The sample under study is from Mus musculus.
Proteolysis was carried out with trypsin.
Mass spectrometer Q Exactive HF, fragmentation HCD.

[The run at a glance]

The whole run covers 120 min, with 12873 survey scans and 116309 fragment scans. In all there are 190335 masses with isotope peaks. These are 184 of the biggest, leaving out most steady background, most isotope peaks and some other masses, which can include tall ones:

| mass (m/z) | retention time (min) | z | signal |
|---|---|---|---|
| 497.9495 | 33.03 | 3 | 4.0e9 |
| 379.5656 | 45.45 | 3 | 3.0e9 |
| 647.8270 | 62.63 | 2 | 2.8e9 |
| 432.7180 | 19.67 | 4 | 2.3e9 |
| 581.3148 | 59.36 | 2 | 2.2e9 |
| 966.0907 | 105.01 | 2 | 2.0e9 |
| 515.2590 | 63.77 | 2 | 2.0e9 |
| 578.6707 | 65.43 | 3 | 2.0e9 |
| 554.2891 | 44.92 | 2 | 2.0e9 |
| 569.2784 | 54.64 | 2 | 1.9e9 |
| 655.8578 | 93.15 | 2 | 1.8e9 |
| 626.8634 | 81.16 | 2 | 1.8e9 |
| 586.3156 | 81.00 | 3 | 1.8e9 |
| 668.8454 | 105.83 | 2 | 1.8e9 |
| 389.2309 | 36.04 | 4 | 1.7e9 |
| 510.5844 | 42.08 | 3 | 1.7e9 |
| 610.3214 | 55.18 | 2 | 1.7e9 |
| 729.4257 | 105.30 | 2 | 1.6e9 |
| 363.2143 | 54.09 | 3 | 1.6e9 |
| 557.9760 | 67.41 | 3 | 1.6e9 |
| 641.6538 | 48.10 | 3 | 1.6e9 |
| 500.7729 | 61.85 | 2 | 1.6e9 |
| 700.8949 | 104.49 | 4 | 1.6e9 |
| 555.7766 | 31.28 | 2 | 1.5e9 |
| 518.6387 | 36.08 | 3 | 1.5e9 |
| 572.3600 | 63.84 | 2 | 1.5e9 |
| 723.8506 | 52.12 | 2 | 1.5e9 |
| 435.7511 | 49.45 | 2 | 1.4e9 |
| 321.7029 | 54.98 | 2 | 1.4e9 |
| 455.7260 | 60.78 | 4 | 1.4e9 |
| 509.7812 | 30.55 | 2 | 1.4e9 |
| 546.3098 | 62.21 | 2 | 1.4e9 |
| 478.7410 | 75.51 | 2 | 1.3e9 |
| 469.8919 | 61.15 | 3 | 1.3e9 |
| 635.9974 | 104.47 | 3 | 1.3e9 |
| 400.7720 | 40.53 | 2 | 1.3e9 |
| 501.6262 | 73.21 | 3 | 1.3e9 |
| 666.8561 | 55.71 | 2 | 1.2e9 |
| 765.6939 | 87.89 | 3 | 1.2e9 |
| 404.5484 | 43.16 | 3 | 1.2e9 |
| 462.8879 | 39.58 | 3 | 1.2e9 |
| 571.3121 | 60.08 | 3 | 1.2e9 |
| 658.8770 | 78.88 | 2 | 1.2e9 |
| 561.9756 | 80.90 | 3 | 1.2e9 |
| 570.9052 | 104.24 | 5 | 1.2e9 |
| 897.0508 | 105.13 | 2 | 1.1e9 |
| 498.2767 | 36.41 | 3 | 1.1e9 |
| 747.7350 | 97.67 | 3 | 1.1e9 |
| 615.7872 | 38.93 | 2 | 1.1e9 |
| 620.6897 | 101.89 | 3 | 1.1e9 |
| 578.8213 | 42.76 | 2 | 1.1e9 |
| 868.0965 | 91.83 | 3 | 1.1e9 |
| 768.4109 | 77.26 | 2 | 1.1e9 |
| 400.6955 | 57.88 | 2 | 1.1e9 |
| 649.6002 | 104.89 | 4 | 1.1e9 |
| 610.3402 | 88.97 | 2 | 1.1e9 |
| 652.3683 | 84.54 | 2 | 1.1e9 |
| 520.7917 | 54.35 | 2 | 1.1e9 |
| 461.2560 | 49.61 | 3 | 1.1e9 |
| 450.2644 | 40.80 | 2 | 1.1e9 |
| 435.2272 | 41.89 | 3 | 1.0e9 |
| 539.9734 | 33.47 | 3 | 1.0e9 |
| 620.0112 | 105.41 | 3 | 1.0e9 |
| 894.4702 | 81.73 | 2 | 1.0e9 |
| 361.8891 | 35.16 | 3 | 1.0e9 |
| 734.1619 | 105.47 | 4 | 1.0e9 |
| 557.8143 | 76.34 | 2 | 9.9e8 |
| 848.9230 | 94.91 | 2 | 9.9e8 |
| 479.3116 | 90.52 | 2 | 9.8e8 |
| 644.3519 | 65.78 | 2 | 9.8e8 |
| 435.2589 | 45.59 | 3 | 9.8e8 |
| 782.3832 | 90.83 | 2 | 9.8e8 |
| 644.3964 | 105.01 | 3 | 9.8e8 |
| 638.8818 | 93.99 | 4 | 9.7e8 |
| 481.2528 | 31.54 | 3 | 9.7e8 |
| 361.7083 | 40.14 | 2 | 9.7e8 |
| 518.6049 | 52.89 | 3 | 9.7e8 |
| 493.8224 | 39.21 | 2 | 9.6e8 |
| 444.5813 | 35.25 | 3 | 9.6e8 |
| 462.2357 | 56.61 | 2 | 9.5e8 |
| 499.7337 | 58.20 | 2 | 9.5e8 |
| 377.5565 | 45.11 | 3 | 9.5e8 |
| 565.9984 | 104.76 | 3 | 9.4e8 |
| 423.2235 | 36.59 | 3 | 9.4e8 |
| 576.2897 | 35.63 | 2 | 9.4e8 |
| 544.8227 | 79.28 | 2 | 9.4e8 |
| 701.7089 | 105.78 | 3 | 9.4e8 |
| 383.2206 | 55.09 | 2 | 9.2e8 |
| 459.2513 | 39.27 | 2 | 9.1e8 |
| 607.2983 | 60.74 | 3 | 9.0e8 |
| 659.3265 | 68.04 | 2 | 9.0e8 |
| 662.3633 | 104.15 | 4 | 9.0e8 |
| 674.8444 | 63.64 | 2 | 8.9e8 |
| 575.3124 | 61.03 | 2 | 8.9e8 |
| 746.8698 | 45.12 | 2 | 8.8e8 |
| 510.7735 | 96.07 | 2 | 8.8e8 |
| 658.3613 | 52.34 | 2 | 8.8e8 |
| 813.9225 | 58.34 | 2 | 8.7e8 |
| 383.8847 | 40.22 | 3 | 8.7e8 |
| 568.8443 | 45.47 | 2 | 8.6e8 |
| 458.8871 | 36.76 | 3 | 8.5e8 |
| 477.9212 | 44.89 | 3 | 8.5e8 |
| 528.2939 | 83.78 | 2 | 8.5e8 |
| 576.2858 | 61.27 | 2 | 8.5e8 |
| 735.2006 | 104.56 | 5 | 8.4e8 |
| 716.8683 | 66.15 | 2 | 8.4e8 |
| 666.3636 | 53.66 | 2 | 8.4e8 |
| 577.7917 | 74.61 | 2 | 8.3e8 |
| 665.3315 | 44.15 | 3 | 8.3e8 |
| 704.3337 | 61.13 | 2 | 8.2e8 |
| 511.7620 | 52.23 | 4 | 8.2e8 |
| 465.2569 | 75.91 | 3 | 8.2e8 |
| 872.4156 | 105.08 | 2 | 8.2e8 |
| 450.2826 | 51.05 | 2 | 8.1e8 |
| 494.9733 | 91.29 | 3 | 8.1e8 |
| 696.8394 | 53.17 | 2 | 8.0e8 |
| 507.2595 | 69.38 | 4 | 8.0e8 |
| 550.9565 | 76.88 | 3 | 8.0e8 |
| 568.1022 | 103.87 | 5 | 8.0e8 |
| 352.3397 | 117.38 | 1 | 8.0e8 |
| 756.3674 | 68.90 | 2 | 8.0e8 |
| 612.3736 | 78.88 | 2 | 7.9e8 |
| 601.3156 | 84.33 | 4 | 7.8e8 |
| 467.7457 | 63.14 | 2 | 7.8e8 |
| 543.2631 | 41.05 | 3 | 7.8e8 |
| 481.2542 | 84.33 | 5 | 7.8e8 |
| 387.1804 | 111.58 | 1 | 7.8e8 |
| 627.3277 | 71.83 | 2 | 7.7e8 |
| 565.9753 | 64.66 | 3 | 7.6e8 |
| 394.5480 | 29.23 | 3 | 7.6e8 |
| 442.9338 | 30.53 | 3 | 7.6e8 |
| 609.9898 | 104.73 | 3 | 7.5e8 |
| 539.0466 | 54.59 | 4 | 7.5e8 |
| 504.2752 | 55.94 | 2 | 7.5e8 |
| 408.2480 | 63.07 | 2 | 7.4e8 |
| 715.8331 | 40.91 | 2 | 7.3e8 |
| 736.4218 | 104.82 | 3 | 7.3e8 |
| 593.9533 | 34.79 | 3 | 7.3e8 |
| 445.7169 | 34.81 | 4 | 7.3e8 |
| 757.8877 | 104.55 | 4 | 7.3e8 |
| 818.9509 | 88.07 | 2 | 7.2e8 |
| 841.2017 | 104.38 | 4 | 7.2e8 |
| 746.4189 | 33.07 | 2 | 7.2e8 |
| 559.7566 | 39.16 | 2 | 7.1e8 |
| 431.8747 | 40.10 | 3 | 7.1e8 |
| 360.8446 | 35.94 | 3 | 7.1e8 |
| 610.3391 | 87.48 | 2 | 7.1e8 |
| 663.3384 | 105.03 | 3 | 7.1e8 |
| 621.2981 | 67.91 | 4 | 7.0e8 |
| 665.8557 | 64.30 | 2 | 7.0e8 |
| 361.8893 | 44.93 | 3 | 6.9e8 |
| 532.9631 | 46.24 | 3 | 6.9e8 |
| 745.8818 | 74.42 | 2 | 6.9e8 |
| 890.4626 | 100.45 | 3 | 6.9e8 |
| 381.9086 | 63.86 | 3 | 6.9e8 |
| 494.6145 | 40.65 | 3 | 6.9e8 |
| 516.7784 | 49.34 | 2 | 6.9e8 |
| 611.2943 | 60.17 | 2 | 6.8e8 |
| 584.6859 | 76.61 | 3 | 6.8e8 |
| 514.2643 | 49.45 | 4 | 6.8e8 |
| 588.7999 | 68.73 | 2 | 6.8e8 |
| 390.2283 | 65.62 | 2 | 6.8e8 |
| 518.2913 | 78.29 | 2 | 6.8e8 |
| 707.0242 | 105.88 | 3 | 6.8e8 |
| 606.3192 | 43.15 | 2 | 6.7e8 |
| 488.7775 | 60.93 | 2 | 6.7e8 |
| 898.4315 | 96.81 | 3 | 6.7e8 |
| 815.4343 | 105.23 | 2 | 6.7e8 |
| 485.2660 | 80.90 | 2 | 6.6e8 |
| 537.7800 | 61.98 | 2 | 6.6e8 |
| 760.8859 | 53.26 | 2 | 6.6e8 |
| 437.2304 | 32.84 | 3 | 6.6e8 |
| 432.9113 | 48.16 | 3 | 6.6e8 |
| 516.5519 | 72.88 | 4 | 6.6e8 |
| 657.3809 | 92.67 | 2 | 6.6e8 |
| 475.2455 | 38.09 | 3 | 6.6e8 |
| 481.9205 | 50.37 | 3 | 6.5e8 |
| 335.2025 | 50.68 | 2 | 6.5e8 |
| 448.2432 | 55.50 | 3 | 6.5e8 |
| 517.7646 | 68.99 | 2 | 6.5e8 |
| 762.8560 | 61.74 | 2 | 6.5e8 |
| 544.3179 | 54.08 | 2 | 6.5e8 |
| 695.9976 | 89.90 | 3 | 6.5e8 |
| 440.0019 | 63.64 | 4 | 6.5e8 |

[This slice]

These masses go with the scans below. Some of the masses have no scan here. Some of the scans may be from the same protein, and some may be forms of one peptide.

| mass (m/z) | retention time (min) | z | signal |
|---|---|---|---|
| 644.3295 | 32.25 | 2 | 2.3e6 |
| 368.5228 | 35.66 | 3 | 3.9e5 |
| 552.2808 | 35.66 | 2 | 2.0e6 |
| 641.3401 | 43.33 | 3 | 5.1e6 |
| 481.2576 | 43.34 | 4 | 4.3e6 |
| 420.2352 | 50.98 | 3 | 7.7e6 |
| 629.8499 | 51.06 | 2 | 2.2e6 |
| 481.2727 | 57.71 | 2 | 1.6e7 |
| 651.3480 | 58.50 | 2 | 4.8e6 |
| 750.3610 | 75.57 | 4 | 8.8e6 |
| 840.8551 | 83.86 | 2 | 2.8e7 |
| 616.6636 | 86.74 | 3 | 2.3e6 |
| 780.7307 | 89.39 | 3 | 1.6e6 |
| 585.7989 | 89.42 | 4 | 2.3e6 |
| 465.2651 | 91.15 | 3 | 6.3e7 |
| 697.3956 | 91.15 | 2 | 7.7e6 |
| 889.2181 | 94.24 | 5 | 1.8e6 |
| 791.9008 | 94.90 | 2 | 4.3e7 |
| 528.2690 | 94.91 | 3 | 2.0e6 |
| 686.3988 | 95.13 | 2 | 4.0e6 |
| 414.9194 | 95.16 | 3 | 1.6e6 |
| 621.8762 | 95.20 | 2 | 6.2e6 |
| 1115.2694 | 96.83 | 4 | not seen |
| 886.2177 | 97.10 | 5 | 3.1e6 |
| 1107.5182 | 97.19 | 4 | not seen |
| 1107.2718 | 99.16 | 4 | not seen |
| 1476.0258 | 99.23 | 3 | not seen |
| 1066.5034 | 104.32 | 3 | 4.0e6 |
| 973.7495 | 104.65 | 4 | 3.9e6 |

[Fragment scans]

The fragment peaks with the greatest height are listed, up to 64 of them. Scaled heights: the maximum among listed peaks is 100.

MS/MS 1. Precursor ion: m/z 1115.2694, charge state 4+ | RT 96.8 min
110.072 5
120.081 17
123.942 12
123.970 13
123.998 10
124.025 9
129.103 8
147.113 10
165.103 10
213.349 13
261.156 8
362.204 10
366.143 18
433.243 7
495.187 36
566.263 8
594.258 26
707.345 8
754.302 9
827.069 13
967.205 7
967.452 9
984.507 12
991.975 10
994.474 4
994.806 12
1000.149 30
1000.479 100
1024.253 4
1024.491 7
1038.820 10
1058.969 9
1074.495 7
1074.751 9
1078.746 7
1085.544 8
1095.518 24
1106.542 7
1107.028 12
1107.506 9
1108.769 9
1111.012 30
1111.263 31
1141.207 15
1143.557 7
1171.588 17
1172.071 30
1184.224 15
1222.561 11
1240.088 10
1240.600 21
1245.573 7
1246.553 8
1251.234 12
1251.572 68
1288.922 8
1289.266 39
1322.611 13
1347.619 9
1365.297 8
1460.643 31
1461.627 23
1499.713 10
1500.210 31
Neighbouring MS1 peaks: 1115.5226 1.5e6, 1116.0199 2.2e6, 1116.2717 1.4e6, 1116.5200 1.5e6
Assigned peaks: imm. H (110.072); imm. F (120.081); y1-H2O (129.103); y1 (147.113); y3 (261.156); y4 (362.204); b2 (366.143); y5 (433.243); b3 (495.187); a4 (566.263); b4 (594.258); b5 (707.345); y22+++ (827.069); y17++ (984.507); y27+++ (1000.149); y27+++ isotope (1000.479); b18++ (1058.969); y19++ (1085.544); p-NH3++++ (1111.012); p-NH3++++ isotope (1111.263); y21++ (1171.588); y22++ (1240.088); y34+++ (1251.234); y35+++ (1288.922); b12 (1460.643); y27++ (1499.713); y27++ isotope (1500.210)
Matches: {"FW(diox)EVISDEHGIDPTGTYHGDSDLQLERINVYYNEATGGK": "about even, 40%"}
From: Tubulin beta-4B chain (Tubb4b, P68372), if the peptide is right

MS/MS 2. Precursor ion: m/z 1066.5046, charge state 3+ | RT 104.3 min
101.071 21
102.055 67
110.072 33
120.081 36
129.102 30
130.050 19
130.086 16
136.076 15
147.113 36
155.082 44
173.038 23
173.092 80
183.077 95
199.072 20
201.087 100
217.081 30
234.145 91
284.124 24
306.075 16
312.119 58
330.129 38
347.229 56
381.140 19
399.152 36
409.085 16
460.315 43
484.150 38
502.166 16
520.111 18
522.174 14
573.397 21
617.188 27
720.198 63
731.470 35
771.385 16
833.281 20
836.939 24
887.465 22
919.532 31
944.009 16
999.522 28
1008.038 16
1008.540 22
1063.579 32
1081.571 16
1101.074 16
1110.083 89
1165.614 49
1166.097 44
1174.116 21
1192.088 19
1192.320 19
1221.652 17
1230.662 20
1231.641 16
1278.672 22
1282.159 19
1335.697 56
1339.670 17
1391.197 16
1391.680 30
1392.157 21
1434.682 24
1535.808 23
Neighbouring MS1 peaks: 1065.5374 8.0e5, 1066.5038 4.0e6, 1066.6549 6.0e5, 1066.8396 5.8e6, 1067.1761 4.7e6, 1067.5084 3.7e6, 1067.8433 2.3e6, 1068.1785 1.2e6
Assigned peaks: imm. Q (101.071); a1 (102.055); imm. H (110.072); imm. F (120.081); y1-H2O (129.102); y1-NH3 (130.086); y1 (147.113); a2 (173.092); b2-H2O (183.077); internal ES-H2O (199.072); b2 (201.087); internal ES (217.081); y2 (234.145); internal SCD (306.075); b3-H2O (312.119); b3 (330.129); y3 (347.229); b4-H2O (399.152); internal SCDC (409.085); y4 (460.315); b5-H2O (502.166); y5 (573.397); b6-H2O (617.188); b7-H2O (720.198); y7 (731.470); b8-H2O (833.281); y18++ (836.939); y19++ (887.465); y9 (919.532); y20++ (944.009); y21-NH3++ (999.522); y21++ (1008.038); y21++ isotope (1008.540); y11 (1063.579); y22++ (1081.571); y23-H2O++ (1101.074); y23++ (1110.083); y24++ (1174.116); y13 (1221.652); y25++ (1230.662); y14 (1278.672); y26++ (1282.159); y15 (1335.697); y27++ (1339.670); y29++ (1434.682); y17 (1535.808)
Matches: {"EAESCDCLQGFQLTHSLGGGTGSGMGTLLISK": "almost certain, 99%"}
From: Tubulin beta-4B chain (Tubb4b, P68372) (or a close relative)

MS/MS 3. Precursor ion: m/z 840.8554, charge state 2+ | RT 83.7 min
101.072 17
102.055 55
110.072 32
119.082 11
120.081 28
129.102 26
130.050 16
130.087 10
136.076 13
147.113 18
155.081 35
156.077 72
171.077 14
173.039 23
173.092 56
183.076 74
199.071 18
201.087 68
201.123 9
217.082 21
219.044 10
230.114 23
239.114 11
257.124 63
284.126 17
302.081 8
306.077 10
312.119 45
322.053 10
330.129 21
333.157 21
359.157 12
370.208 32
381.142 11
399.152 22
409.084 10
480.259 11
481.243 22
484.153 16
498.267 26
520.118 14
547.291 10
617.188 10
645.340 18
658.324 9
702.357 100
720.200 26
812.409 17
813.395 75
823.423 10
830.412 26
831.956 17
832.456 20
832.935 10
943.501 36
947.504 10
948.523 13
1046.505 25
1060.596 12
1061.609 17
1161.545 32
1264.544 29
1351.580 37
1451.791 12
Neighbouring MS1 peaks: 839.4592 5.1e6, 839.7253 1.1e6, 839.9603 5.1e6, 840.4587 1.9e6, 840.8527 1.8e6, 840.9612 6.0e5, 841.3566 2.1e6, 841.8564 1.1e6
Assigned peaks: imm. Q (101.072); a1 (102.055); imm. H (110.072); imm. F (120.081); y1 (156.077); a2 (173.092); b2-H2O (183.076); internal ES-H2O (199.071); b2 (201.087); internal ES (217.082); internal CD (219.044); y2-H2O (239.114); y2 (257.124); internal SCD (306.077); b3-H2O (312.119); internal CDC (322.053); b3 (330.129); internal QGF (333.157); y3 (370.208); b4-H2O (399.152); internal SCDC (409.084); y4-H2O (480.259); y4-NH3 (481.243); y4 (498.267); b6-H2O (617.188); y5 (645.340); y6 (702.357); b7-H2O (720.200); y7-H2O (812.409); y7-NH3 (813.395); y7 (830.412); y8 (943.501); y9 (1046.505); y10 (1161.545); y11 (1264.544); y12 (1351.580)
Matches: {"EAESCDCLQGFQLTH": "almost certain, 99%"}
From: Tubulin beta-4B chain (Tubb4b, P68372) (or a close relative)

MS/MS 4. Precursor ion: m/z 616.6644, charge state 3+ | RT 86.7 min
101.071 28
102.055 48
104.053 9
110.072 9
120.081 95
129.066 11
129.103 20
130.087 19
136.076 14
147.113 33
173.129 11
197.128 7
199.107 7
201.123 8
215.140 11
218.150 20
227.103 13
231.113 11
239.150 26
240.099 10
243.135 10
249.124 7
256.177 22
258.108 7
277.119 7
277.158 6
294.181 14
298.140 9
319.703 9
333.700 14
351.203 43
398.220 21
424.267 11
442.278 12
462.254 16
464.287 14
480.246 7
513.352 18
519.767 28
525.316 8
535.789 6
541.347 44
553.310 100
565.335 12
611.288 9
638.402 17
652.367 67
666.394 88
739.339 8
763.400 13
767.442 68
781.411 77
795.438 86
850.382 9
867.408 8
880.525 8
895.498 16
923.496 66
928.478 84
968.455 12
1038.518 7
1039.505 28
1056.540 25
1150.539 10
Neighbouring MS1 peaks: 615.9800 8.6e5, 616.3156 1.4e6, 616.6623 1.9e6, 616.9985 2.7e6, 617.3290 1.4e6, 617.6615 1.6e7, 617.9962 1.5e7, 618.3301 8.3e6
Assigned peaks: imm. Q (101.071); imm. E (102.055); imm. M (104.053); imm. F (120.081); y1-H2O (129.103); y1-NH3 (130.087); y1 (147.113); y2-NH3 (201.123); y2 (218.150); b6++ (319.703); b4-H2O (424.267); b4 (442.278); y4 (480.246); a5 (513.352); b5 (541.347); y5 (611.288); b6 (638.402); y6 (739.339); b7 (767.442); y7-NH3 (850.382); y7 (867.408); b8 (880.525); y8 (968.455)
Matches: {"RALTVPELTQQMFDAK": "almost certain, 99%"}
From: Tubulin beta-4B chain (Tubb4b, P68372) (or a close relative)

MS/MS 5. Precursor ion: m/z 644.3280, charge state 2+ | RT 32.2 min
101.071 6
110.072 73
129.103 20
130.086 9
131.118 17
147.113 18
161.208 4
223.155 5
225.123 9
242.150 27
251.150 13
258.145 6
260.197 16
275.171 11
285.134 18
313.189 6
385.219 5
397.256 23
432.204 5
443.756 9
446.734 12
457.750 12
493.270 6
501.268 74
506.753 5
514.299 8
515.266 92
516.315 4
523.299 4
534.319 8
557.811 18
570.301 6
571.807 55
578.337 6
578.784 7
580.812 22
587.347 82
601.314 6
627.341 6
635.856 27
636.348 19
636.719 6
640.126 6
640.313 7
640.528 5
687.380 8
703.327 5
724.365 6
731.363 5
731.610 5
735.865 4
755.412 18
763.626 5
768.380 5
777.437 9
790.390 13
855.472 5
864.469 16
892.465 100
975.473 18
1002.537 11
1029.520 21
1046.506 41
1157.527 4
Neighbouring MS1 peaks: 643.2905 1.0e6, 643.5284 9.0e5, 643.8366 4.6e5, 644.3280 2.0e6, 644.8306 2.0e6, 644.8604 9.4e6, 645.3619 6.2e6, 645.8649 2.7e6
Assigned peaks: imm. Q (101.071); y1-H2O (129.103); y1-NH3 (130.086); y1 (147.113); b2-NH3 (225.123); b2 (242.150); y3-NH3 (258.145); y3 (275.171); b3 (313.189); y5 (516.315); y7 (687.380); y8 (790.390); y10 (975.473); y11 (1046.506)
Matches: {"IQAGQCGNQIGAK": "about even, 50%", "LQAGQCGNQIGAK": "about even, 50%"}
I/L variants: identical fragment masses.
From: Tubulin beta-4B chain (Tubb4b, P68372) (or a close relative)

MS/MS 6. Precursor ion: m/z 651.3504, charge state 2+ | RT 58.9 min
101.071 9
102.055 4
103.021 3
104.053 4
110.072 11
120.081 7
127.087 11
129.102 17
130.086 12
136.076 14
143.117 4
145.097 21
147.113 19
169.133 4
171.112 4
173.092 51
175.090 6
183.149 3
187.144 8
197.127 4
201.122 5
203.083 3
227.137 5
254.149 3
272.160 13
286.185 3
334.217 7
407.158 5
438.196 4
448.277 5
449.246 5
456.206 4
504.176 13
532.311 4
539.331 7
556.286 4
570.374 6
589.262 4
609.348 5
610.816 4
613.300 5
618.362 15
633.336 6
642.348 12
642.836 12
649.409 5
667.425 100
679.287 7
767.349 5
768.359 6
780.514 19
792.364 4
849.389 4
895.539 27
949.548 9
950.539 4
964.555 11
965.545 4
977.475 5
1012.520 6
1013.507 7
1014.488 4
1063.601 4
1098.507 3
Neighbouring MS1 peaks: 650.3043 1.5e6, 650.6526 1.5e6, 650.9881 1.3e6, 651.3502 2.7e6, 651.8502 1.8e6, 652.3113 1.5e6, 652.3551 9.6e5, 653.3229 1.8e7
Assigned peaks: y1-H2O (129.102); y1-NH3 (130.086); internal AV-CO (143.117); a2 (145.097); y1 (147.113); internal AV (171.112); b2 (173.092); b3-H2O (254.149); b3 (272.160); y6++ (334.217); b4 (407.158); y8++ (448.277); b5-H2O (504.176); y5 (570.374); p-H2O++ (642.348); p-NH3++ (642.836); y6 (667.425); y7 (780.514); y8 (895.539); y9-H2O (1012.520); y9-NH3 (1013.507)
Matches: {"TAVC(diox)DIPPRGLK": "highly likely, 90%"}
From: Tubulin beta-4B chain (Tubb4b, P68372) (or a close relative)

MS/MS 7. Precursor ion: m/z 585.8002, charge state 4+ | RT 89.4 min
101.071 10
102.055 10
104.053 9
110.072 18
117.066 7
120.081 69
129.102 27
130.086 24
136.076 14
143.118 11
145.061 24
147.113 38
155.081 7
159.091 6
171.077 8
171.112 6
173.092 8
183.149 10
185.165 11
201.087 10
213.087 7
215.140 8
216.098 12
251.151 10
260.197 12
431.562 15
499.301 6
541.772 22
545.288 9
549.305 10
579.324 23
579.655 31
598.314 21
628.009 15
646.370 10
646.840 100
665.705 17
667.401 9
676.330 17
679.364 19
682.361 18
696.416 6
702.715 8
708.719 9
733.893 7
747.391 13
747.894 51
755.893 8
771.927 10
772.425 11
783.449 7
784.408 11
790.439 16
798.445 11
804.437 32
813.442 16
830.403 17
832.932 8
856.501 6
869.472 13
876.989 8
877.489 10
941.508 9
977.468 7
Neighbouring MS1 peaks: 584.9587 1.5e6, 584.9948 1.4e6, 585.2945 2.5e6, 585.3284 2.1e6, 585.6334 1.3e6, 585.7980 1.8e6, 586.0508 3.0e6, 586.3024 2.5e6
Assigned peaks: imm. Q (101.071); imm. M (104.053); imm. H (110.072); imm. F (120.081); imm. Y (136.076); b2 (251.151); y11+++ (431.562); y9++ (541.772); b4 (545.288); y10++ (598.314); y11++ (646.840); b5 (676.330); y12++ (682.361); y13++ (755.893); y14++ (784.408); b7 (830.403); y15++ (832.932); b8 (977.468)
Matches: {"LHFFMPGFAPLTSRGSQQYR": "highly likely, 90%"}
From: Tubulin beta-4B chain (Tubb4b, P68372) (or a close relative)

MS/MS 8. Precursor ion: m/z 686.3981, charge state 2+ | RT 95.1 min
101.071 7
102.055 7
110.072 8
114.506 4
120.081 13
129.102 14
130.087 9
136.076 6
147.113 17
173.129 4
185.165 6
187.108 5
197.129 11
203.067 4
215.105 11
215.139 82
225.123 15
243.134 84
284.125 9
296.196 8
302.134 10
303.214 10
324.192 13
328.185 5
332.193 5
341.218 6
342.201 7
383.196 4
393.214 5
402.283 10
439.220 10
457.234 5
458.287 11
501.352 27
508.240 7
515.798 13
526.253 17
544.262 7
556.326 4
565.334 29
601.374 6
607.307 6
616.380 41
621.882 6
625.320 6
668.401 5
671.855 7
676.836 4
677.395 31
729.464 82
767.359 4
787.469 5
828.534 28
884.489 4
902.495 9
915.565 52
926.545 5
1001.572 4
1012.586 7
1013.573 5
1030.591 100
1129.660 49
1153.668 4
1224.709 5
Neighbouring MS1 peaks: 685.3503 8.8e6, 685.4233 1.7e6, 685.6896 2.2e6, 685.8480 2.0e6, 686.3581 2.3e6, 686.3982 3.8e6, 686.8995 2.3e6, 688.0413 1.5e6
Assigned peaks: a1 (102.055); y1-H2O (129.102); y1-NH3 (130.087); y1 (147.113); internal SV (187.108); internal DS (203.067); internal VD (215.105); a2 (215.139); b2-H2O (225.123); b2 (243.134); internal VDS-H2O (284.125); internal VDS (302.134); y2 (303.214); b3-H2O (324.192); internal LVD (328.185); b3 (342.201); y3 (402.283); b4-H2O (439.220); b4 (457.234); y8++ (458.287); y4 (501.352); y9++ (515.798); b5-H2O (526.253); b5 (544.262); y10-H2O++ (556.326); y10++ (565.334); y5 (616.380); y11++ (621.882); b6-H2O (625.320); p-H2O++ (677.395); y6 (729.464); y7 (828.534); y8 (915.565); y9-H2O (1012.586); y9-NH3 (1013.573); y9 (1030.591); y10 (1129.660)
Matches: {"ELVDSVLDVVRK": "almost certain, 99%"}
From: Tubulin beta-4B chain (Tubb4b, P68372) (or a close relative)

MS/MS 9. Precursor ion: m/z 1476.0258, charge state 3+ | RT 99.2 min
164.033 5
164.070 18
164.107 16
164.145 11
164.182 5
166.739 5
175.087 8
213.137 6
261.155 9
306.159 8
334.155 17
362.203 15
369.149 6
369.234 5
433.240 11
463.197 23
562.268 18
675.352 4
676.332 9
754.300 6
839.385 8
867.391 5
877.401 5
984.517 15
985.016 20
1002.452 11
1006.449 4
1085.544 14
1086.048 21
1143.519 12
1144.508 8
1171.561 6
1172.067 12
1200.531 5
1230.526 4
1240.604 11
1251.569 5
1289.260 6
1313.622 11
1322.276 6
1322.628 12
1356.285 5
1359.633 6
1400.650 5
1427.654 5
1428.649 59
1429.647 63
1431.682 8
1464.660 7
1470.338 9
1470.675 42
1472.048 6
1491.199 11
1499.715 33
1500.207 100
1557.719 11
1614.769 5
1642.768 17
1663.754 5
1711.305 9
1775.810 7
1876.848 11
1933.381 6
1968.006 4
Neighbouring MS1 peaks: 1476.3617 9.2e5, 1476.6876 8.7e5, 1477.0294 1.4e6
Assigned peaks: y3 (261.155); a2 (306.159); b2 (334.155); y4 (362.203); y5 (433.240); b3 (463.197); b4 (562.268); b5 (675.352); y7 (676.332); y8 (839.385); b7 (877.401); y17++ (984.517); y17++ isotope (985.016); y9 (1002.452); b8 (1006.449); y19++ (1085.544); y19++ isotope (1086.048); b9 (1143.519); y21++ (1171.561); y21++ isotope (1172.067); b10 (1200.531); b11 (1313.622); y25++ (1400.650); b12 (1428.649); b12 isotope (1429.647); p-NH3+++ (1470.338); p-NH3+++ isotope (1470.675); y27-NH3++ (1491.199); y27++ (1499.715); y27++ isotope (1500.207); y17 (1968.006)
Matches: {"FWEVISDEHGIDPTGTYHGDSDLQLERINVYYNEATGGK": "almost certain, 99%"}
From: Tubulin beta-4B chain (Tubb4b, P68372)

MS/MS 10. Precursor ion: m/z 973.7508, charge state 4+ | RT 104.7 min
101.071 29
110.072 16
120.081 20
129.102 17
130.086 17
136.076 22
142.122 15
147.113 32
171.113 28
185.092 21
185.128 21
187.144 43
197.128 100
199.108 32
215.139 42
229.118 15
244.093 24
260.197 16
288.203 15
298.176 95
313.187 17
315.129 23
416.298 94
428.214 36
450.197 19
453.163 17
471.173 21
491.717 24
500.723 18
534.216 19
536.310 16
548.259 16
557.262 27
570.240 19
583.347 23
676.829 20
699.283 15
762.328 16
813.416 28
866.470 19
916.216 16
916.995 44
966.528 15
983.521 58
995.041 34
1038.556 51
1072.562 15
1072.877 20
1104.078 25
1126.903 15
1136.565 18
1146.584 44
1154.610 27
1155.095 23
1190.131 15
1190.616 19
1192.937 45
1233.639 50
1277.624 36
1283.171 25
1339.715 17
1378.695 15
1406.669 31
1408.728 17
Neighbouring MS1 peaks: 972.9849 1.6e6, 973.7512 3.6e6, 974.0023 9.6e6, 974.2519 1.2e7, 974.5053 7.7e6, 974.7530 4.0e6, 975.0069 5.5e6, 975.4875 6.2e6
Assigned peaks: imm. Q (101.071); imm. H (110.072); imm. F (120.081); y1-H2O (129.102); y1-NH3 (130.086); imm. Y (136.076); y1 (147.113); internal TP-CO (171.113); a2 (187.144); b2-H2O (197.128); internal TP (199.108); b2 (215.139); internal DL (229.118); b3-H2O (298.176); y3 (416.298); y15++ (866.470); y16++ (916.995); y17++ (966.528); y18++ (995.041); y19++ (1038.556); y30+++ (1072.562); y20++ (1104.078); y31+++ (1126.903); y21++ (1154.610); y22++ (1190.131); y33+++ (1192.937); y23++ (1233.639); y24++ (1283.171); y25++ (1339.715); b13-H2O (1408.728)
Matches: {"LTTPTYGDLN(deam)HLVSATMSGVTTCLRFPGQLNADLRK": "about even, 60%", "LTTPTYGDLNHLVSATMSGVTTCLRFPGQLNADLRK selected as M+1": "less likely, 15%"}
The 1 Da shift has two readings: isotope or deamidation.
From: Tubulin beta-4B chain (Tubb4b, P68372) (or a close relative), if the peptide is right

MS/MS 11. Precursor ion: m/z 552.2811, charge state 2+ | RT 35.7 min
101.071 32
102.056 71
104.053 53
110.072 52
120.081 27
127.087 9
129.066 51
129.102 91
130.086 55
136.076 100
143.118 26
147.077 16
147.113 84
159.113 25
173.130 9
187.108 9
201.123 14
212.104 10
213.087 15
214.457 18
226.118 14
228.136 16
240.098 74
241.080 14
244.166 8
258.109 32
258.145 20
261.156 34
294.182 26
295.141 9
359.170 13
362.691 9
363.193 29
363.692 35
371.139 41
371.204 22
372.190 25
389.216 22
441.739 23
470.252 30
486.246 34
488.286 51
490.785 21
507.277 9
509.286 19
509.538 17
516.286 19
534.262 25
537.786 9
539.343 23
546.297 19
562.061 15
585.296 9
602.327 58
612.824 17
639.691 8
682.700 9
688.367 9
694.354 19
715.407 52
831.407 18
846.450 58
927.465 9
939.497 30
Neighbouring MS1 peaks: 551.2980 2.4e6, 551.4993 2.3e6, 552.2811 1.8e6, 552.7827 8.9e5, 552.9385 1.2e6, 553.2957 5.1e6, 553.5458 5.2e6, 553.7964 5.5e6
Assigned peaks: imm. Q (101.071); a1 (102.056); imm. M (104.053); y1-H2O (129.102); y1-NH3 (130.086); y1 (147.113); internal LN (228.136); b2-H2O (240.098); b2-NH3 (241.080); b2 (258.109); y2 (261.156); b3-H2O (371.139); y3-H2O (371.204); y3-NH3 (372.190); y3 (389.216); y4 (488.286); y5-NH3 (585.296); y5 (602.327); y6 (715.407); y7 (846.450)
Matches: {"EQMLNVQNK": "almost certain, 99%"}
From: Tubulin beta-4B chain (Tubb4b, P68372) (or a close relative)

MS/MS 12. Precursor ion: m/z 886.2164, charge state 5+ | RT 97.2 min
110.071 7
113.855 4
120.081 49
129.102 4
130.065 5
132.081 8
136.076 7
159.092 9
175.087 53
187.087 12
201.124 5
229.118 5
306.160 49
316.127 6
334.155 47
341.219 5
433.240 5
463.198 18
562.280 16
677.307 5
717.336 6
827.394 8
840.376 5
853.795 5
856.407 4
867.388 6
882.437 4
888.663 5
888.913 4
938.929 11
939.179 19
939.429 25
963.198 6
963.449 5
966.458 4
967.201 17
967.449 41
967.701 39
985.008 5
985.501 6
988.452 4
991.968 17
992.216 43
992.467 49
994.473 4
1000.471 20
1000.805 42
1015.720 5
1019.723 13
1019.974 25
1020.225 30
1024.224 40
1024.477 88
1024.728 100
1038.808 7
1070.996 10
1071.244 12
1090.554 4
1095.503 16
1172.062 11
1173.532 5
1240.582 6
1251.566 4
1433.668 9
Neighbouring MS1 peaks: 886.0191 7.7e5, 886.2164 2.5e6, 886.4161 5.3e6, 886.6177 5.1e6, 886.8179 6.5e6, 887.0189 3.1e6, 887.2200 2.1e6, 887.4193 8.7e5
Against scan 9, the neutral mass is about 0.99 Da heavier. Shared peaks include that scan's b2, b3 and y5. Shifted by that mass, divided by the ion's charge: that scan's y7 to 677.307, y8 to 840.376, y17++ to 985.008, y21++ to 1172.062.
Assigned peaks: imm. H (110.071); imm. F (120.081); y1-H2O (129.102); imm. Y (136.076); imm. W (159.092); a2 (306.160); b2 (334.155); y5 (433.240); b3 (463.198); y6 (562.280); y7 (677.307); y22+++ (827.394); y8 (840.376); y17++ (985.008); y17++ isotope (985.501); b8-H2O (988.452); y27+++ (1000.471); y27+++ isotope (1000.805); y28+++ (1038.808); y30+++ (1095.503); y21++ (1172.062); y22++ (1240.582); y34+++ (1251.566)
Matches: {"FWEVISDEHGIDPTGTYHGDSDLQLERINVYYN(deam)EATGGK": "highly likely, 85%"}
From: Tubulin beta-4B chain (Tubb4b, P68372)

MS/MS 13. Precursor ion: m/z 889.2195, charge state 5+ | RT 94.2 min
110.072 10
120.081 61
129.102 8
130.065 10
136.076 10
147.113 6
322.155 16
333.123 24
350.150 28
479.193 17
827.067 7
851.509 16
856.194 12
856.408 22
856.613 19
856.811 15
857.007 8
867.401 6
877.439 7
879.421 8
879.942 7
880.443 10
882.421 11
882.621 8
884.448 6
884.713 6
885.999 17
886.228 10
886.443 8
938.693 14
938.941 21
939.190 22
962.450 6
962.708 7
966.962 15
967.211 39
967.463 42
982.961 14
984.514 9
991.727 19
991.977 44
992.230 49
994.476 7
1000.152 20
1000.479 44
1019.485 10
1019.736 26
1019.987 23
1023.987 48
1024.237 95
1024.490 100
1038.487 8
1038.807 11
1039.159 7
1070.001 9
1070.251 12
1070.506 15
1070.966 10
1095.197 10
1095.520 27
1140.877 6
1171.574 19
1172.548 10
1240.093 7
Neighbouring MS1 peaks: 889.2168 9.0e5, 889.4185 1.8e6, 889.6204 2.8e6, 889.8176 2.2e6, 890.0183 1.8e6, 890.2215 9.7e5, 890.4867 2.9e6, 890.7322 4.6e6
Assigned peaks: imm. H (110.072); imm. F (120.081); y1-H2O (129.102); imm. Y (136.076); y1 (147.113); a2 (322.155); b2 (350.150); b3 (479.193); y22+++ (827.067); y17++ (984.514); y27+++ (1000.152); y27+++ isotope (1000.479); y28+++ (1038.487); b27+++ (1038.807); y30+++ (1095.197); y31+++ (1140.877); y21++ (1171.574); y22++ (1240.093)
Matches: {"FW(ox)EVISDEHGIDPTGTYHGDSDLQLERINVYYNEATGGK": "about even, 40%"}
From: Tubulin beta-4B chain (Tubb4b, P68372), if the peptide is right

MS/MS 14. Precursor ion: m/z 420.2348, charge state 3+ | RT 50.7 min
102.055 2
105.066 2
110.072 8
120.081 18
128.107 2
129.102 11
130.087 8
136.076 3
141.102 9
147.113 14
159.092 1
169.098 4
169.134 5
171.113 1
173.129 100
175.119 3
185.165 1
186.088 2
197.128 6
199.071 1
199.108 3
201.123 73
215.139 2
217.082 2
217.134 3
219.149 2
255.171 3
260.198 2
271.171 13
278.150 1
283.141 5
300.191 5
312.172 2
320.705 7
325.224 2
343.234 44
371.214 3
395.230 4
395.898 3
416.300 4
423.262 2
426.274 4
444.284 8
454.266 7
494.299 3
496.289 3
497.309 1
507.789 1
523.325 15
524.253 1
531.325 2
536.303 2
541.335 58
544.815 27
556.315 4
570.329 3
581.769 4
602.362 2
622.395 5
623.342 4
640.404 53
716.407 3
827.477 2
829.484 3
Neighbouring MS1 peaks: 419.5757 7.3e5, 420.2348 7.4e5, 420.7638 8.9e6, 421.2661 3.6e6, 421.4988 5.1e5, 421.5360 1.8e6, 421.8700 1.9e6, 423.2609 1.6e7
Assigned peaks: imm. F (120.081); y1-H2O (129.102); y1-NH3 (130.087); y1 (147.113); a2 (217.134); y10+++ (371.214); y3 (416.300); y9++ (507.789); y4 (531.325); y10++ (556.315); y5 (602.362); y6 (716.407); y7 (829.484)
Matches: {"FPGQLNADLRK": "highly likely, 90%"}
From: Tubulin beta-4B chain (Tubb4b, P68372) (or a close relative)
Looks chimeric with: SIVPTPVK (2+), giving b2 (201.123); b3 (300.191); y3 (343.234); y4 (444.284); y5 (541.335); y6 (640.404)

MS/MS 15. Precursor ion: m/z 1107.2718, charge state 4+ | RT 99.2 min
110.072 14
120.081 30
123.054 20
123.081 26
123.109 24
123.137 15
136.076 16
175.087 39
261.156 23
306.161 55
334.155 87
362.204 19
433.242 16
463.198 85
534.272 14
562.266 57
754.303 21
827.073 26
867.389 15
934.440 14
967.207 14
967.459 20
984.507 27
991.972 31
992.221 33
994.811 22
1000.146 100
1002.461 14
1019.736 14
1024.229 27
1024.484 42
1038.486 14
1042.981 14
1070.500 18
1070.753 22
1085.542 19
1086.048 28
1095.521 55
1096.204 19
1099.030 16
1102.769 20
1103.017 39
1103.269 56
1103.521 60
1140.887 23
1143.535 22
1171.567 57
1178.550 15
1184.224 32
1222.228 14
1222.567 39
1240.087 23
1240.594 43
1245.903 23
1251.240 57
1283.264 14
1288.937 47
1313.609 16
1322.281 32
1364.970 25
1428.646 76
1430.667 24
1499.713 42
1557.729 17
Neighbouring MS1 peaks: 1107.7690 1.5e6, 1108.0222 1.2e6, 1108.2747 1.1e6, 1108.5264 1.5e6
The same neutral mass as scan 9, at another charge and at about the same time. The peaks in common include that scan's y3, y4, y5, y9, y17++, y19++, y21++ and y27++.
Assigned peaks: imm. H (110.072); imm. F (120.081); imm. Y (136.076); y3 (261.156); a2 (306.161); b2 (334.155); y4 (362.204); y5 (433.242); b3 (463.198); a4 (534.272); b4 (562.266); y22+++ (827.073); y17++ (984.507); y27+++ (1000.146); y9 (1002.461); y28+++ (1038.486); b18++ (1042.981); y38++++ (1070.500); y38++++ isotope (1070.753); y19++ (1085.542); y19++ isotope (1086.048); p-H2O++++ (1102.769); p-NH3++++ (1103.017); p-NH3++++ isotope (1103.269); p-NH3++++ 2nd isotope (1103.521); y31+++ (1140.887); y21++ (1171.567); y33+++ (1222.228); y33+++ isotope (1222.567); y22++ (1240.087); y22++ isotope (1240.594); y34+++ (1251.240); b33+++ (1288.937); b11 (1313.609); y37+++ (1364.970); b12 (1428.646); y27++ (1499.713)
Matches: {"FWEVISDEHGIDPTGTYHGDSDLQLERINVYYNEATGGK": "highly likely, 90%"}
From: Tubulin beta-4B chain (Tubb4b, P68372)

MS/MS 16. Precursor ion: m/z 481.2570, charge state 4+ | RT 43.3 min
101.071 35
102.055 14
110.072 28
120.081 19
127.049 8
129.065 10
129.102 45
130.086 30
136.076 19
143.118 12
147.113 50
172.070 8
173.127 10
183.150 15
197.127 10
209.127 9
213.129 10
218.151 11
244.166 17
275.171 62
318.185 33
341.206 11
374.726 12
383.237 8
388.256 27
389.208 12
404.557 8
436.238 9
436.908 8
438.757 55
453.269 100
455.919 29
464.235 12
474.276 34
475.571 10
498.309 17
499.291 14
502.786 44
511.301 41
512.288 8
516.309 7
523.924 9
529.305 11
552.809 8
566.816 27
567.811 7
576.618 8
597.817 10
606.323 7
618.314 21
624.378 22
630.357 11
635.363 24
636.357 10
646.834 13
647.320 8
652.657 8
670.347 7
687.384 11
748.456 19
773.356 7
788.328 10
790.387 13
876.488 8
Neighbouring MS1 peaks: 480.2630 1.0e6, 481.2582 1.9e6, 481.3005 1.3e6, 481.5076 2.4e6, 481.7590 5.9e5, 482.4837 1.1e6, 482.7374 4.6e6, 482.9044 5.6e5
Assigned peaks: imm. Q (101.071); imm. E (102.055); imm. H (110.072); internal AG (129.065); y1-H2O (129.102); y1-NH3 (130.086); y1 (147.113); internal GN (172.070); y2 (218.151); y3 (275.171); b5++ (318.185); b6++ (374.726); y4 (388.256); b7++ (438.757); b8++ (474.276); y14+++ (475.571); b4 (498.309); y5-NH3 (499.291); b9++ (502.786); y5 (516.309); b10++ (566.816); b11++ (618.314); y6 (630.357); b5 (635.363); b12++ (646.834); y7-NH3 (670.347); y7 (687.384); b6 (748.456); y8-NH3 (773.356); y8 (790.387)
Matches: {"REIVHIQAGQCGNQIGAK": "about even, 50%", "REIVHLQAGQCGNQIGAK": "about even, 50%"}
I/L variants: identical fragment masses.
From: Tubulin beta-4B chain (Tubb4b, P68372) (or a close relative)

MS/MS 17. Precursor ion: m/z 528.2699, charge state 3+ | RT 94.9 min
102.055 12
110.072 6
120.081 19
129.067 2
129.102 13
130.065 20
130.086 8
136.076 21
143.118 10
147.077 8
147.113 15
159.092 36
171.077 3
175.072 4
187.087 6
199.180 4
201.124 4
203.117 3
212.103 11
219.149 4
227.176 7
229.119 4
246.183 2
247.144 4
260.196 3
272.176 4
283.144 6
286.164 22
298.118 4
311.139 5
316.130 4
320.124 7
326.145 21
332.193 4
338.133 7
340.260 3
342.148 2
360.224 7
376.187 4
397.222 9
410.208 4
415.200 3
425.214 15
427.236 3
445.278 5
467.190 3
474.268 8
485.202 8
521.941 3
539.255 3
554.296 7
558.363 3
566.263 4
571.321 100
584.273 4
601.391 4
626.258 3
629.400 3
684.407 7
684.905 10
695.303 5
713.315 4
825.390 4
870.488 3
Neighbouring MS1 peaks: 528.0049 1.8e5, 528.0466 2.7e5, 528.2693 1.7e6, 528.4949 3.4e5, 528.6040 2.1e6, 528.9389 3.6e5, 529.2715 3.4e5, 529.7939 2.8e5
Assigned peaks: imm. E (102.055); imm. F (120.081); y1-H2O (129.102); y1-NH3 (130.086); imm. Y (136.076); a2 (147.077); y1 (147.113); imm. W (159.092); b2 (175.072); internal VE-CO (201.124); internal PN (212.103); internal FV-CO (219.149); internal VE (229.119); y2 (246.183); internal FV (247.144); internal YF-CO (283.144); y5++ (286.164); internal EW-H2O (298.118); internal YF (311.139); internal EW (316.130); b3-H2O (320.124); internal PNN (326.145); b3 (338.133); y3 (360.224); internal FVE (376.187); internal WIP (397.222); internal YFV (410.208); internal VEW (415.200); internal PNNV (425.214); y7-NH3++ (427.236); b4-H2O (467.190); y4 (474.268); b4 (485.202); internal YFVE (539.255); y5-NH3 (554.296); b5-H2O (566.263); y5 (571.321); b5 (584.273); y6 (684.407); b6-H2O (695.303); b6 (713.315); y7 (870.488)
Matches: {"SSYFVEWIPNNVK": "almost certain, 99%"}
From: Tubulin beta-4B chain (Tubb4b, P68372) (or a close relative)

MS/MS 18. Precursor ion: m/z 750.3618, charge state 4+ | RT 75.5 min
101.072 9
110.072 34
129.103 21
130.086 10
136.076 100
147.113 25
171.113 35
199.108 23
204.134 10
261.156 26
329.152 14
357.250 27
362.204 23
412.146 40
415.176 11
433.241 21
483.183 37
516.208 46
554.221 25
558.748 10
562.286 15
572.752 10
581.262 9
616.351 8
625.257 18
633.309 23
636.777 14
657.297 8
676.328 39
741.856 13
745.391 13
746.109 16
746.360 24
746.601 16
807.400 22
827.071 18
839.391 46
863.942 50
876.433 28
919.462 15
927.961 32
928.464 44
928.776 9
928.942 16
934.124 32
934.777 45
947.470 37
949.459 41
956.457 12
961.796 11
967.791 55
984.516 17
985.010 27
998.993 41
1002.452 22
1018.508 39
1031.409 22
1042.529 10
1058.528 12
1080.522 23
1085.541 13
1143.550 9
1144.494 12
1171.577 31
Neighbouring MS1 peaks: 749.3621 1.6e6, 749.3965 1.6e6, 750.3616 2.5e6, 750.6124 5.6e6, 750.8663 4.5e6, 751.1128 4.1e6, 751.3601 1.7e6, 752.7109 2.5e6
Compared with scan 9, the neutral mass is about 1427.64 Da lighter. Recurring here: that scan's y4, y5, y7, y8, y9, y17++, y19++ and y21++.
Assigned peaks: imm. Q (101.072); imm. H (110.072); y1-H2O (129.103); y1-NH3 (130.086); imm. Y (136.076); y1 (147.113); a2 (171.113); b2 (199.108); y2 (204.134); y3 (261.156); b6++ (329.152); y4 (362.204); b8++ (415.176); y5 (433.241); b10++ (516.208); y6 (562.286); b11++ (572.752); b17+++ (633.309); b12++ (636.777); b6 (657.297); y7 (676.328); p-NH3++++ (746.109); p-NH3++++ isotope (746.360); y14++ (807.400); y22+++ (827.071); y8 (839.391); y15++ (863.942); y16-NH3++ (919.462); y16++ (927.961); y16++ isotope (928.464); y25+++ (934.124); b17++ (949.459); y26+++ (967.791); y17++ (984.516); y17++ isotope (985.010); b18++ (998.993); y9 (1002.452); b10 (1031.409); b19++ (1080.522); y19++ (1085.541); b11 (1144.494); y21++ (1171.577)
Matches: {"PTGTYHGDSDLQLERINVYYNEATGGK": "almost certain, 99%"}
From: Tubulin beta-4B chain (Tubb4b, P68372)

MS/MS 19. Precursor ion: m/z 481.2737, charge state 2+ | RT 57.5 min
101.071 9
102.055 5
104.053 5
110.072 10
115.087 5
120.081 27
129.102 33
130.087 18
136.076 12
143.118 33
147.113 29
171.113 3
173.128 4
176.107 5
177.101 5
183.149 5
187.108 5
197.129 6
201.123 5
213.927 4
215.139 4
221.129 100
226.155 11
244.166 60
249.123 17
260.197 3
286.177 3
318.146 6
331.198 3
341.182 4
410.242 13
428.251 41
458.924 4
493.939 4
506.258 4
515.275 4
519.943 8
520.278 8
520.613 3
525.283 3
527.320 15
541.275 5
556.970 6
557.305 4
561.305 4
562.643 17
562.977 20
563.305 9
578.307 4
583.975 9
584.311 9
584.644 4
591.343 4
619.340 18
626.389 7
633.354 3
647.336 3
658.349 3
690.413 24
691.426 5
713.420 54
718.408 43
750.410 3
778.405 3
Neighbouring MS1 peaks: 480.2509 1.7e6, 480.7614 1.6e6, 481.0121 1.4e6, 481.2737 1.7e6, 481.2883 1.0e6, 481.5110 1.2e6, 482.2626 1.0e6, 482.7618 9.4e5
Assigned peaks: imm. F (120.081); y1-H2O (129.102); y1-NH3 (130.087); y1 (147.113); internal SV (187.108); internal VP (197.129); a2 (221.129); y2-H2O (226.155); y2 (244.166); b2 (249.123); internal SVV (286.177); b3-H2O (318.146); y3 (331.198); y4-H2O (410.242); y4 (428.251); y5 (527.320); y6 (626.389); y7 (713.420)
Matches: {"TFSVVPSPK": "almost certain, 99%"}
From: Tubulin beta-4B chain (Tubb4b, P68372) (or a close relative)

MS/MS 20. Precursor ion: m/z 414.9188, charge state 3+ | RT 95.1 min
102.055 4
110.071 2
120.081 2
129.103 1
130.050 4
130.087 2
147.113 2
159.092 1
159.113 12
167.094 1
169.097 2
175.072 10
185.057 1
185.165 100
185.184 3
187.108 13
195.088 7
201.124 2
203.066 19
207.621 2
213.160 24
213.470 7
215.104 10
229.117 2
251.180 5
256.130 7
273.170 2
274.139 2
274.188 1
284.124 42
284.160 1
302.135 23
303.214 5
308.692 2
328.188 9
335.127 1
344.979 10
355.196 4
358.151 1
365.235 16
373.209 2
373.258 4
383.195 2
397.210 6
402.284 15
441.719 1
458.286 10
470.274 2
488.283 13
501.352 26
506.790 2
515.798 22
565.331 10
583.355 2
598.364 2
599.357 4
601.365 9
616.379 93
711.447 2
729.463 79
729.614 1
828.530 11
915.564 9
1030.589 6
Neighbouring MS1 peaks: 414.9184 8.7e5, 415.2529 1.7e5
Against scan 8, this peptide measures about 129.05 Da lighter. The two peak together, so the shorter may have broken off the longer in the ion source. The peaks in common include scan 8's y5, y6, y7, y8, y8++, y9, y9++ and y10++. Shifted by that mass: scan 8's b3 to 213.160 (b2 here), b4 to 328.188 (b3 here).
Assigned peaks: y1-H2O (129.103); y1-NH3 (130.087); y1 (147.113); internal SV-CO (159.113); internal SV-H2O (169.097); internal DS-CO (175.072); internal DS-H2O (185.057); a2 (185.165); internal SV (187.108); internal LD-CO (201.124); internal DS (203.066); b2 (213.160); internal VD (215.104); internal LD (229.117); y4++ (251.180); internal VDS-H2O (284.124); internal VDS (302.135); y2 (303.214); y5++ (308.692); b3 (328.188); y6++ (365.235); b4-H2O (397.210); y3 (402.284); y8++ (458.286); internal DVVR (470.274); y4 (501.352); y9-H2O++ (506.790); y9++ (515.798); y10++ (565.331); y5-H2O (598.364); y5-NH3 (599.357); y5 (616.379); y6-H2O (711.447); y6 (729.463); y7 (828.530); y8 (915.564); y9 (1030.589)
Matches: {"LVDSVLDVVRK": "almost certain, 99%"}
From: Tubulin beta-4B chain (Tubb4b, P68372) (or a close relative)

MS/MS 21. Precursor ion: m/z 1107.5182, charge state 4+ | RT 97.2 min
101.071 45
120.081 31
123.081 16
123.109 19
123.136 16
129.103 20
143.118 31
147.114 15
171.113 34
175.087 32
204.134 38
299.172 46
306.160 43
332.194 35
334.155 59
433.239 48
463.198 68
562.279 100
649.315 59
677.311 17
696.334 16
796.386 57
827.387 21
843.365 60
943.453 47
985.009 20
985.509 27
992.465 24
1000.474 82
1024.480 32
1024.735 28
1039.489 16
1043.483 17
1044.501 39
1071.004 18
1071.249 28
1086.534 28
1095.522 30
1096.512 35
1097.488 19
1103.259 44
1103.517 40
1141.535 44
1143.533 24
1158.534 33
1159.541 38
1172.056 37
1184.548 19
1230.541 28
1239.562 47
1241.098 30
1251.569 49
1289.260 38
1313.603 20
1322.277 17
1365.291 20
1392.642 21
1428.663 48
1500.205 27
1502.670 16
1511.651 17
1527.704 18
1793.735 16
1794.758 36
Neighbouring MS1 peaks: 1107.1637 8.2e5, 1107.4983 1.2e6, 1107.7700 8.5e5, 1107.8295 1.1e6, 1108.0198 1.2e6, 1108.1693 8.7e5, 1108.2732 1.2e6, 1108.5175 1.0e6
Same neutral mass as scan 12, in a different charge state and at about the same time. Recurring here: that scan's y6, y7, y17++, y21++, y22+++, y27+++, y30+++ and y34+++.
Assigned peaks: imm. Q (101.071); imm. F (120.081); y1-H2O (129.103); internal GI-CO (143.118); y1 (147.114); internal GI (171.113); y2 (204.134); a2 (306.160); b2 (334.155); y5 (433.239); b3 (463.198); y6 (562.279); y7 (677.311); y22+++ (827.387); y17++ (985.009); y17++ isotope (985.509); y27+++ (1000.474); y30+++ (1095.522); p-NH3++++ (1103.259); p-NH3++++ isotope (1103.517); y20++ (1143.533); y21++ (1172.056); y34+++ (1251.569); b33+++ (1289.260); b11 (1313.603); y36+++ (1322.277); y37+++ (1365.291); y25-NH3++ (1392.642); b12 (1428.663); y27++ (1500.205)
Matches: {"FWEVISDEHGIDPTGTYHGDSDLQLERINVYYN(deam)EATGGK": "highly likely, 85%"}
From: Tubulin beta-4B chain (Tubb4b, P68372)

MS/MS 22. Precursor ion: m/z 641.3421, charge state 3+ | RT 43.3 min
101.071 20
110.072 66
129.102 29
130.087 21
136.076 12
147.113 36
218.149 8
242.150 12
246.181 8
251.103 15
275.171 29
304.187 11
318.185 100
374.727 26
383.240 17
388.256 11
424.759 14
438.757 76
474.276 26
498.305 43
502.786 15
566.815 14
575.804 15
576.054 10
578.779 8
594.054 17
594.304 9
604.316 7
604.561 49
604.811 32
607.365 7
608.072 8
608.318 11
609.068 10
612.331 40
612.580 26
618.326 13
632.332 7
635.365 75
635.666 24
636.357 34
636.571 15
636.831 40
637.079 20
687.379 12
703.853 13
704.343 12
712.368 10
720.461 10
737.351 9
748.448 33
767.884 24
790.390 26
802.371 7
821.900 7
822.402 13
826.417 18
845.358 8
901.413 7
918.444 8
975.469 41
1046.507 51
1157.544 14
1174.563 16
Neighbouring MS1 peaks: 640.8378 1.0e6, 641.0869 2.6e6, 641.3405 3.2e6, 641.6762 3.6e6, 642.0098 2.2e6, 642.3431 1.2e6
Assigned peaks: imm. Q (101.071); imm. H (110.072); y1-H2O (129.102); y1-NH3 (130.087); y1 (147.113); y2 (218.149); internal IQ (242.150); y3 (275.171); b5++ (318.185); b6++ (374.727); y4 (388.256); b7++ (438.757); b8++ (474.276); b4 (498.305); b9++ (502.786); b10++ (566.815); a5 (607.365); b11++ (618.326); b5 (635.365); p-NH3+++ (635.666); y7 (687.379); b13++ (703.853); y14-NH3++ (704.343); b6 (748.448); b14++ (767.884); y8 (790.390); y9-NH3 (901.413); y9 (918.444); y10 (975.469); y11 (1046.507); y12-NH3 (1157.544); y12 (1174.563)
Matches: {"REIVHIQAGQCGNQIGAK": "about even, 50%", "REIVHLQAGQCGNQIGAK": "about even, 50%"}
I/L variants: identical fragment masses.
From: Tubulin beta-4B chain (Tubb4b, P68372) (or a close relative)

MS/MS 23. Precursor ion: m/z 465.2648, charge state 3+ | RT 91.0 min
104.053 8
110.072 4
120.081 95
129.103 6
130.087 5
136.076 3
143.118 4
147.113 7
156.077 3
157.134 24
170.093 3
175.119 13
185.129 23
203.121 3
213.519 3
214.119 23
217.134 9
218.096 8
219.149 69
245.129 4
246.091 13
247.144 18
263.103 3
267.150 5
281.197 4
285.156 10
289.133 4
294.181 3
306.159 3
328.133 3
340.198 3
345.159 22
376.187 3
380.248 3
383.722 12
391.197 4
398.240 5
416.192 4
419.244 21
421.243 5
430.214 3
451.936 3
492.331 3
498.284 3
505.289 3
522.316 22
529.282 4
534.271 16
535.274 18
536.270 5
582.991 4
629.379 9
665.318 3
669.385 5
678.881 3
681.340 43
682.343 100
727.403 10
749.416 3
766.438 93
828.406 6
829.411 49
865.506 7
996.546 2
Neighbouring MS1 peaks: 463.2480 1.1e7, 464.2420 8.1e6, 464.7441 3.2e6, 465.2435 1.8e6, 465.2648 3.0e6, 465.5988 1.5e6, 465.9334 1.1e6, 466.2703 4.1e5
Assigned peaks: imm. M (104.053); imm. H (110.072); imm. F (120.081); y1 (156.077); a2 (157.134); b2 (185.129); internal AVN (285.156); internal VNM (345.159); y6++ (383.722); b4 (398.240); internal PFPR (498.284); y4-NH3 (505.289); y4 (522.316); b5 (529.282); y5 (669.385); y6-NH3 (749.416); y6 (766.438); y7 (865.506); y8 (996.546)
Matches: {"LAVNMVPFPRLH": "almost certain, 99%"}
From: Tubulin beta-4B chain (Tubb4b, P68372) (or a close relative)

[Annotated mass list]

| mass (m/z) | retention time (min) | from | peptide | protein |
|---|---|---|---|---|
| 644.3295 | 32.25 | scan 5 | IQAGQCGNQIGAK (I or L uncertain) | Tubb4b (or a close relative) |
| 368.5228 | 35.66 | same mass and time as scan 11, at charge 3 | EQMLNVQNK | Tubb4b (or a close relative) |
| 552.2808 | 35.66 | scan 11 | EQMLNVQNK | Tubb4b (or a close relative) |
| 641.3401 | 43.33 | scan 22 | REIVHIQAGQCGNQIGAK (I or L uncertain) | Tubb4b (or a close relative) |
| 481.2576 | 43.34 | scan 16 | REIVHIQAGQCGNQIGAK (I or L uncertain) | Tubb4b (or a close relative) |
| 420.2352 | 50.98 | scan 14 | FPGQLNADLRK | Tubb4b (or a close relative) |
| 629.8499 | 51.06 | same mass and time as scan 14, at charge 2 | FPGQLNADLRK | Tubb4b (or a close relative) |
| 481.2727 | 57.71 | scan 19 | TFSVVPSPK | Tubb4b (or a close relative) |
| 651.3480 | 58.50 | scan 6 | TAVC(diox)DIPPRGLK | Tubb4b (or a close relative) |
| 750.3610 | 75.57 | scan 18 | PTGTYHGDSDLQLERINVYYNEATGGK | Tubb4b |
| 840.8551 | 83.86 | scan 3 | EAESCDCLQGFQLTH | Tubb4b (or a close relative) |
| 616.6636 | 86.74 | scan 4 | RALTVPELTQQMFDAK | Tubb4b (or a close relative) |
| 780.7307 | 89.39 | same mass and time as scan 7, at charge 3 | LHFFMPGFAPLTSRGSQQYR | Tubb4b (or a close relative) |
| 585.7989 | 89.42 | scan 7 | LHFFMPGFAPLTSRGSQQYR | Tubb4b (or a close relative) |
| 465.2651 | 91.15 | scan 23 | LAVNMVPFPRLH | Tubb4b (or a close relative) |
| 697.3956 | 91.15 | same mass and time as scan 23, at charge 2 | LAVNMVPFPRLH | Tubb4b (or a close relative) |
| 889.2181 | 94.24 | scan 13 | FW(ox)EVISDEHGIDPTGTYHGDSDLQLERINVYYNEATGGK (only a guess) | Tubb4b, if the peptide is right |
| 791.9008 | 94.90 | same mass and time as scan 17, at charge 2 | SSYFVEWIPNNVK | Tubb4b (or a close relative) |
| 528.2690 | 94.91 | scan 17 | SSYFVEWIPNNVK | Tubb4b (or a close relative) |
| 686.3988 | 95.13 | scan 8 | ELVDSVLDVVRK | Tubb4b (or a close relative) |
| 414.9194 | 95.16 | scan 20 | LVDSVLDVVRK | Tubb4b (or a close relative) |
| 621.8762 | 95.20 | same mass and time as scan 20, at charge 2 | LVDSVLDVVRK | Tubb4b (or a close relative) |
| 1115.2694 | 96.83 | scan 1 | FW(diox)EVISDEHGIDPTGTYHGDSDLQLERINVYYNEATGGK (only a guess) | Tubb4b, if the peptide is right |
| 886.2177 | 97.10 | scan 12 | FWEVISDEHGIDPTGTYHGDSDLQLERINVYYN(deam)EATGGK | Tubb4b |
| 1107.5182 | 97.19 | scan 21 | FWEVISDEHGIDPTGTYHGDSDLQLERINVYYN(deam)EATGGK | Tubb4b |
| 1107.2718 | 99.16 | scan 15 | FWEVISDEHGIDPTGTYHGDSDLQLERINVYYNEATGGK | Tubb4b |
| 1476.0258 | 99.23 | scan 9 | FWEVISDEHGIDPTGTYHGDSDLQLERINVYYNEATGGK | Tubb4b |
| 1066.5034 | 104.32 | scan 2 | EAESCDCLQGFQLTHSLGGGTGSGMGTLLISK | Tubb4b (or a close relative) |
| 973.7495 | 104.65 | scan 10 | LTTPTYGDLN(deam)HLVSATMSGVTTCLRFPGQLNADLRK (uncertain) | Tubb4b (or a close relative), if the peptide is right |

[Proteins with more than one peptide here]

- Scans 2, 3, 4, 5, 6, 7, 8, 9, 11, 12, 14, 15, 16, 17, 18, 19, 20, 21, 22 and 23: 16 peptides of Tubulin beta-4B chain (Tubb4b, P68372). These scans cover residues 2-58, 111-154, 166-174, 242-297, 328-336 and 338-362 of its 445 residues. 14 of the peptides could also come from a close relative. Scans 1, 10 and 13 may belong here too.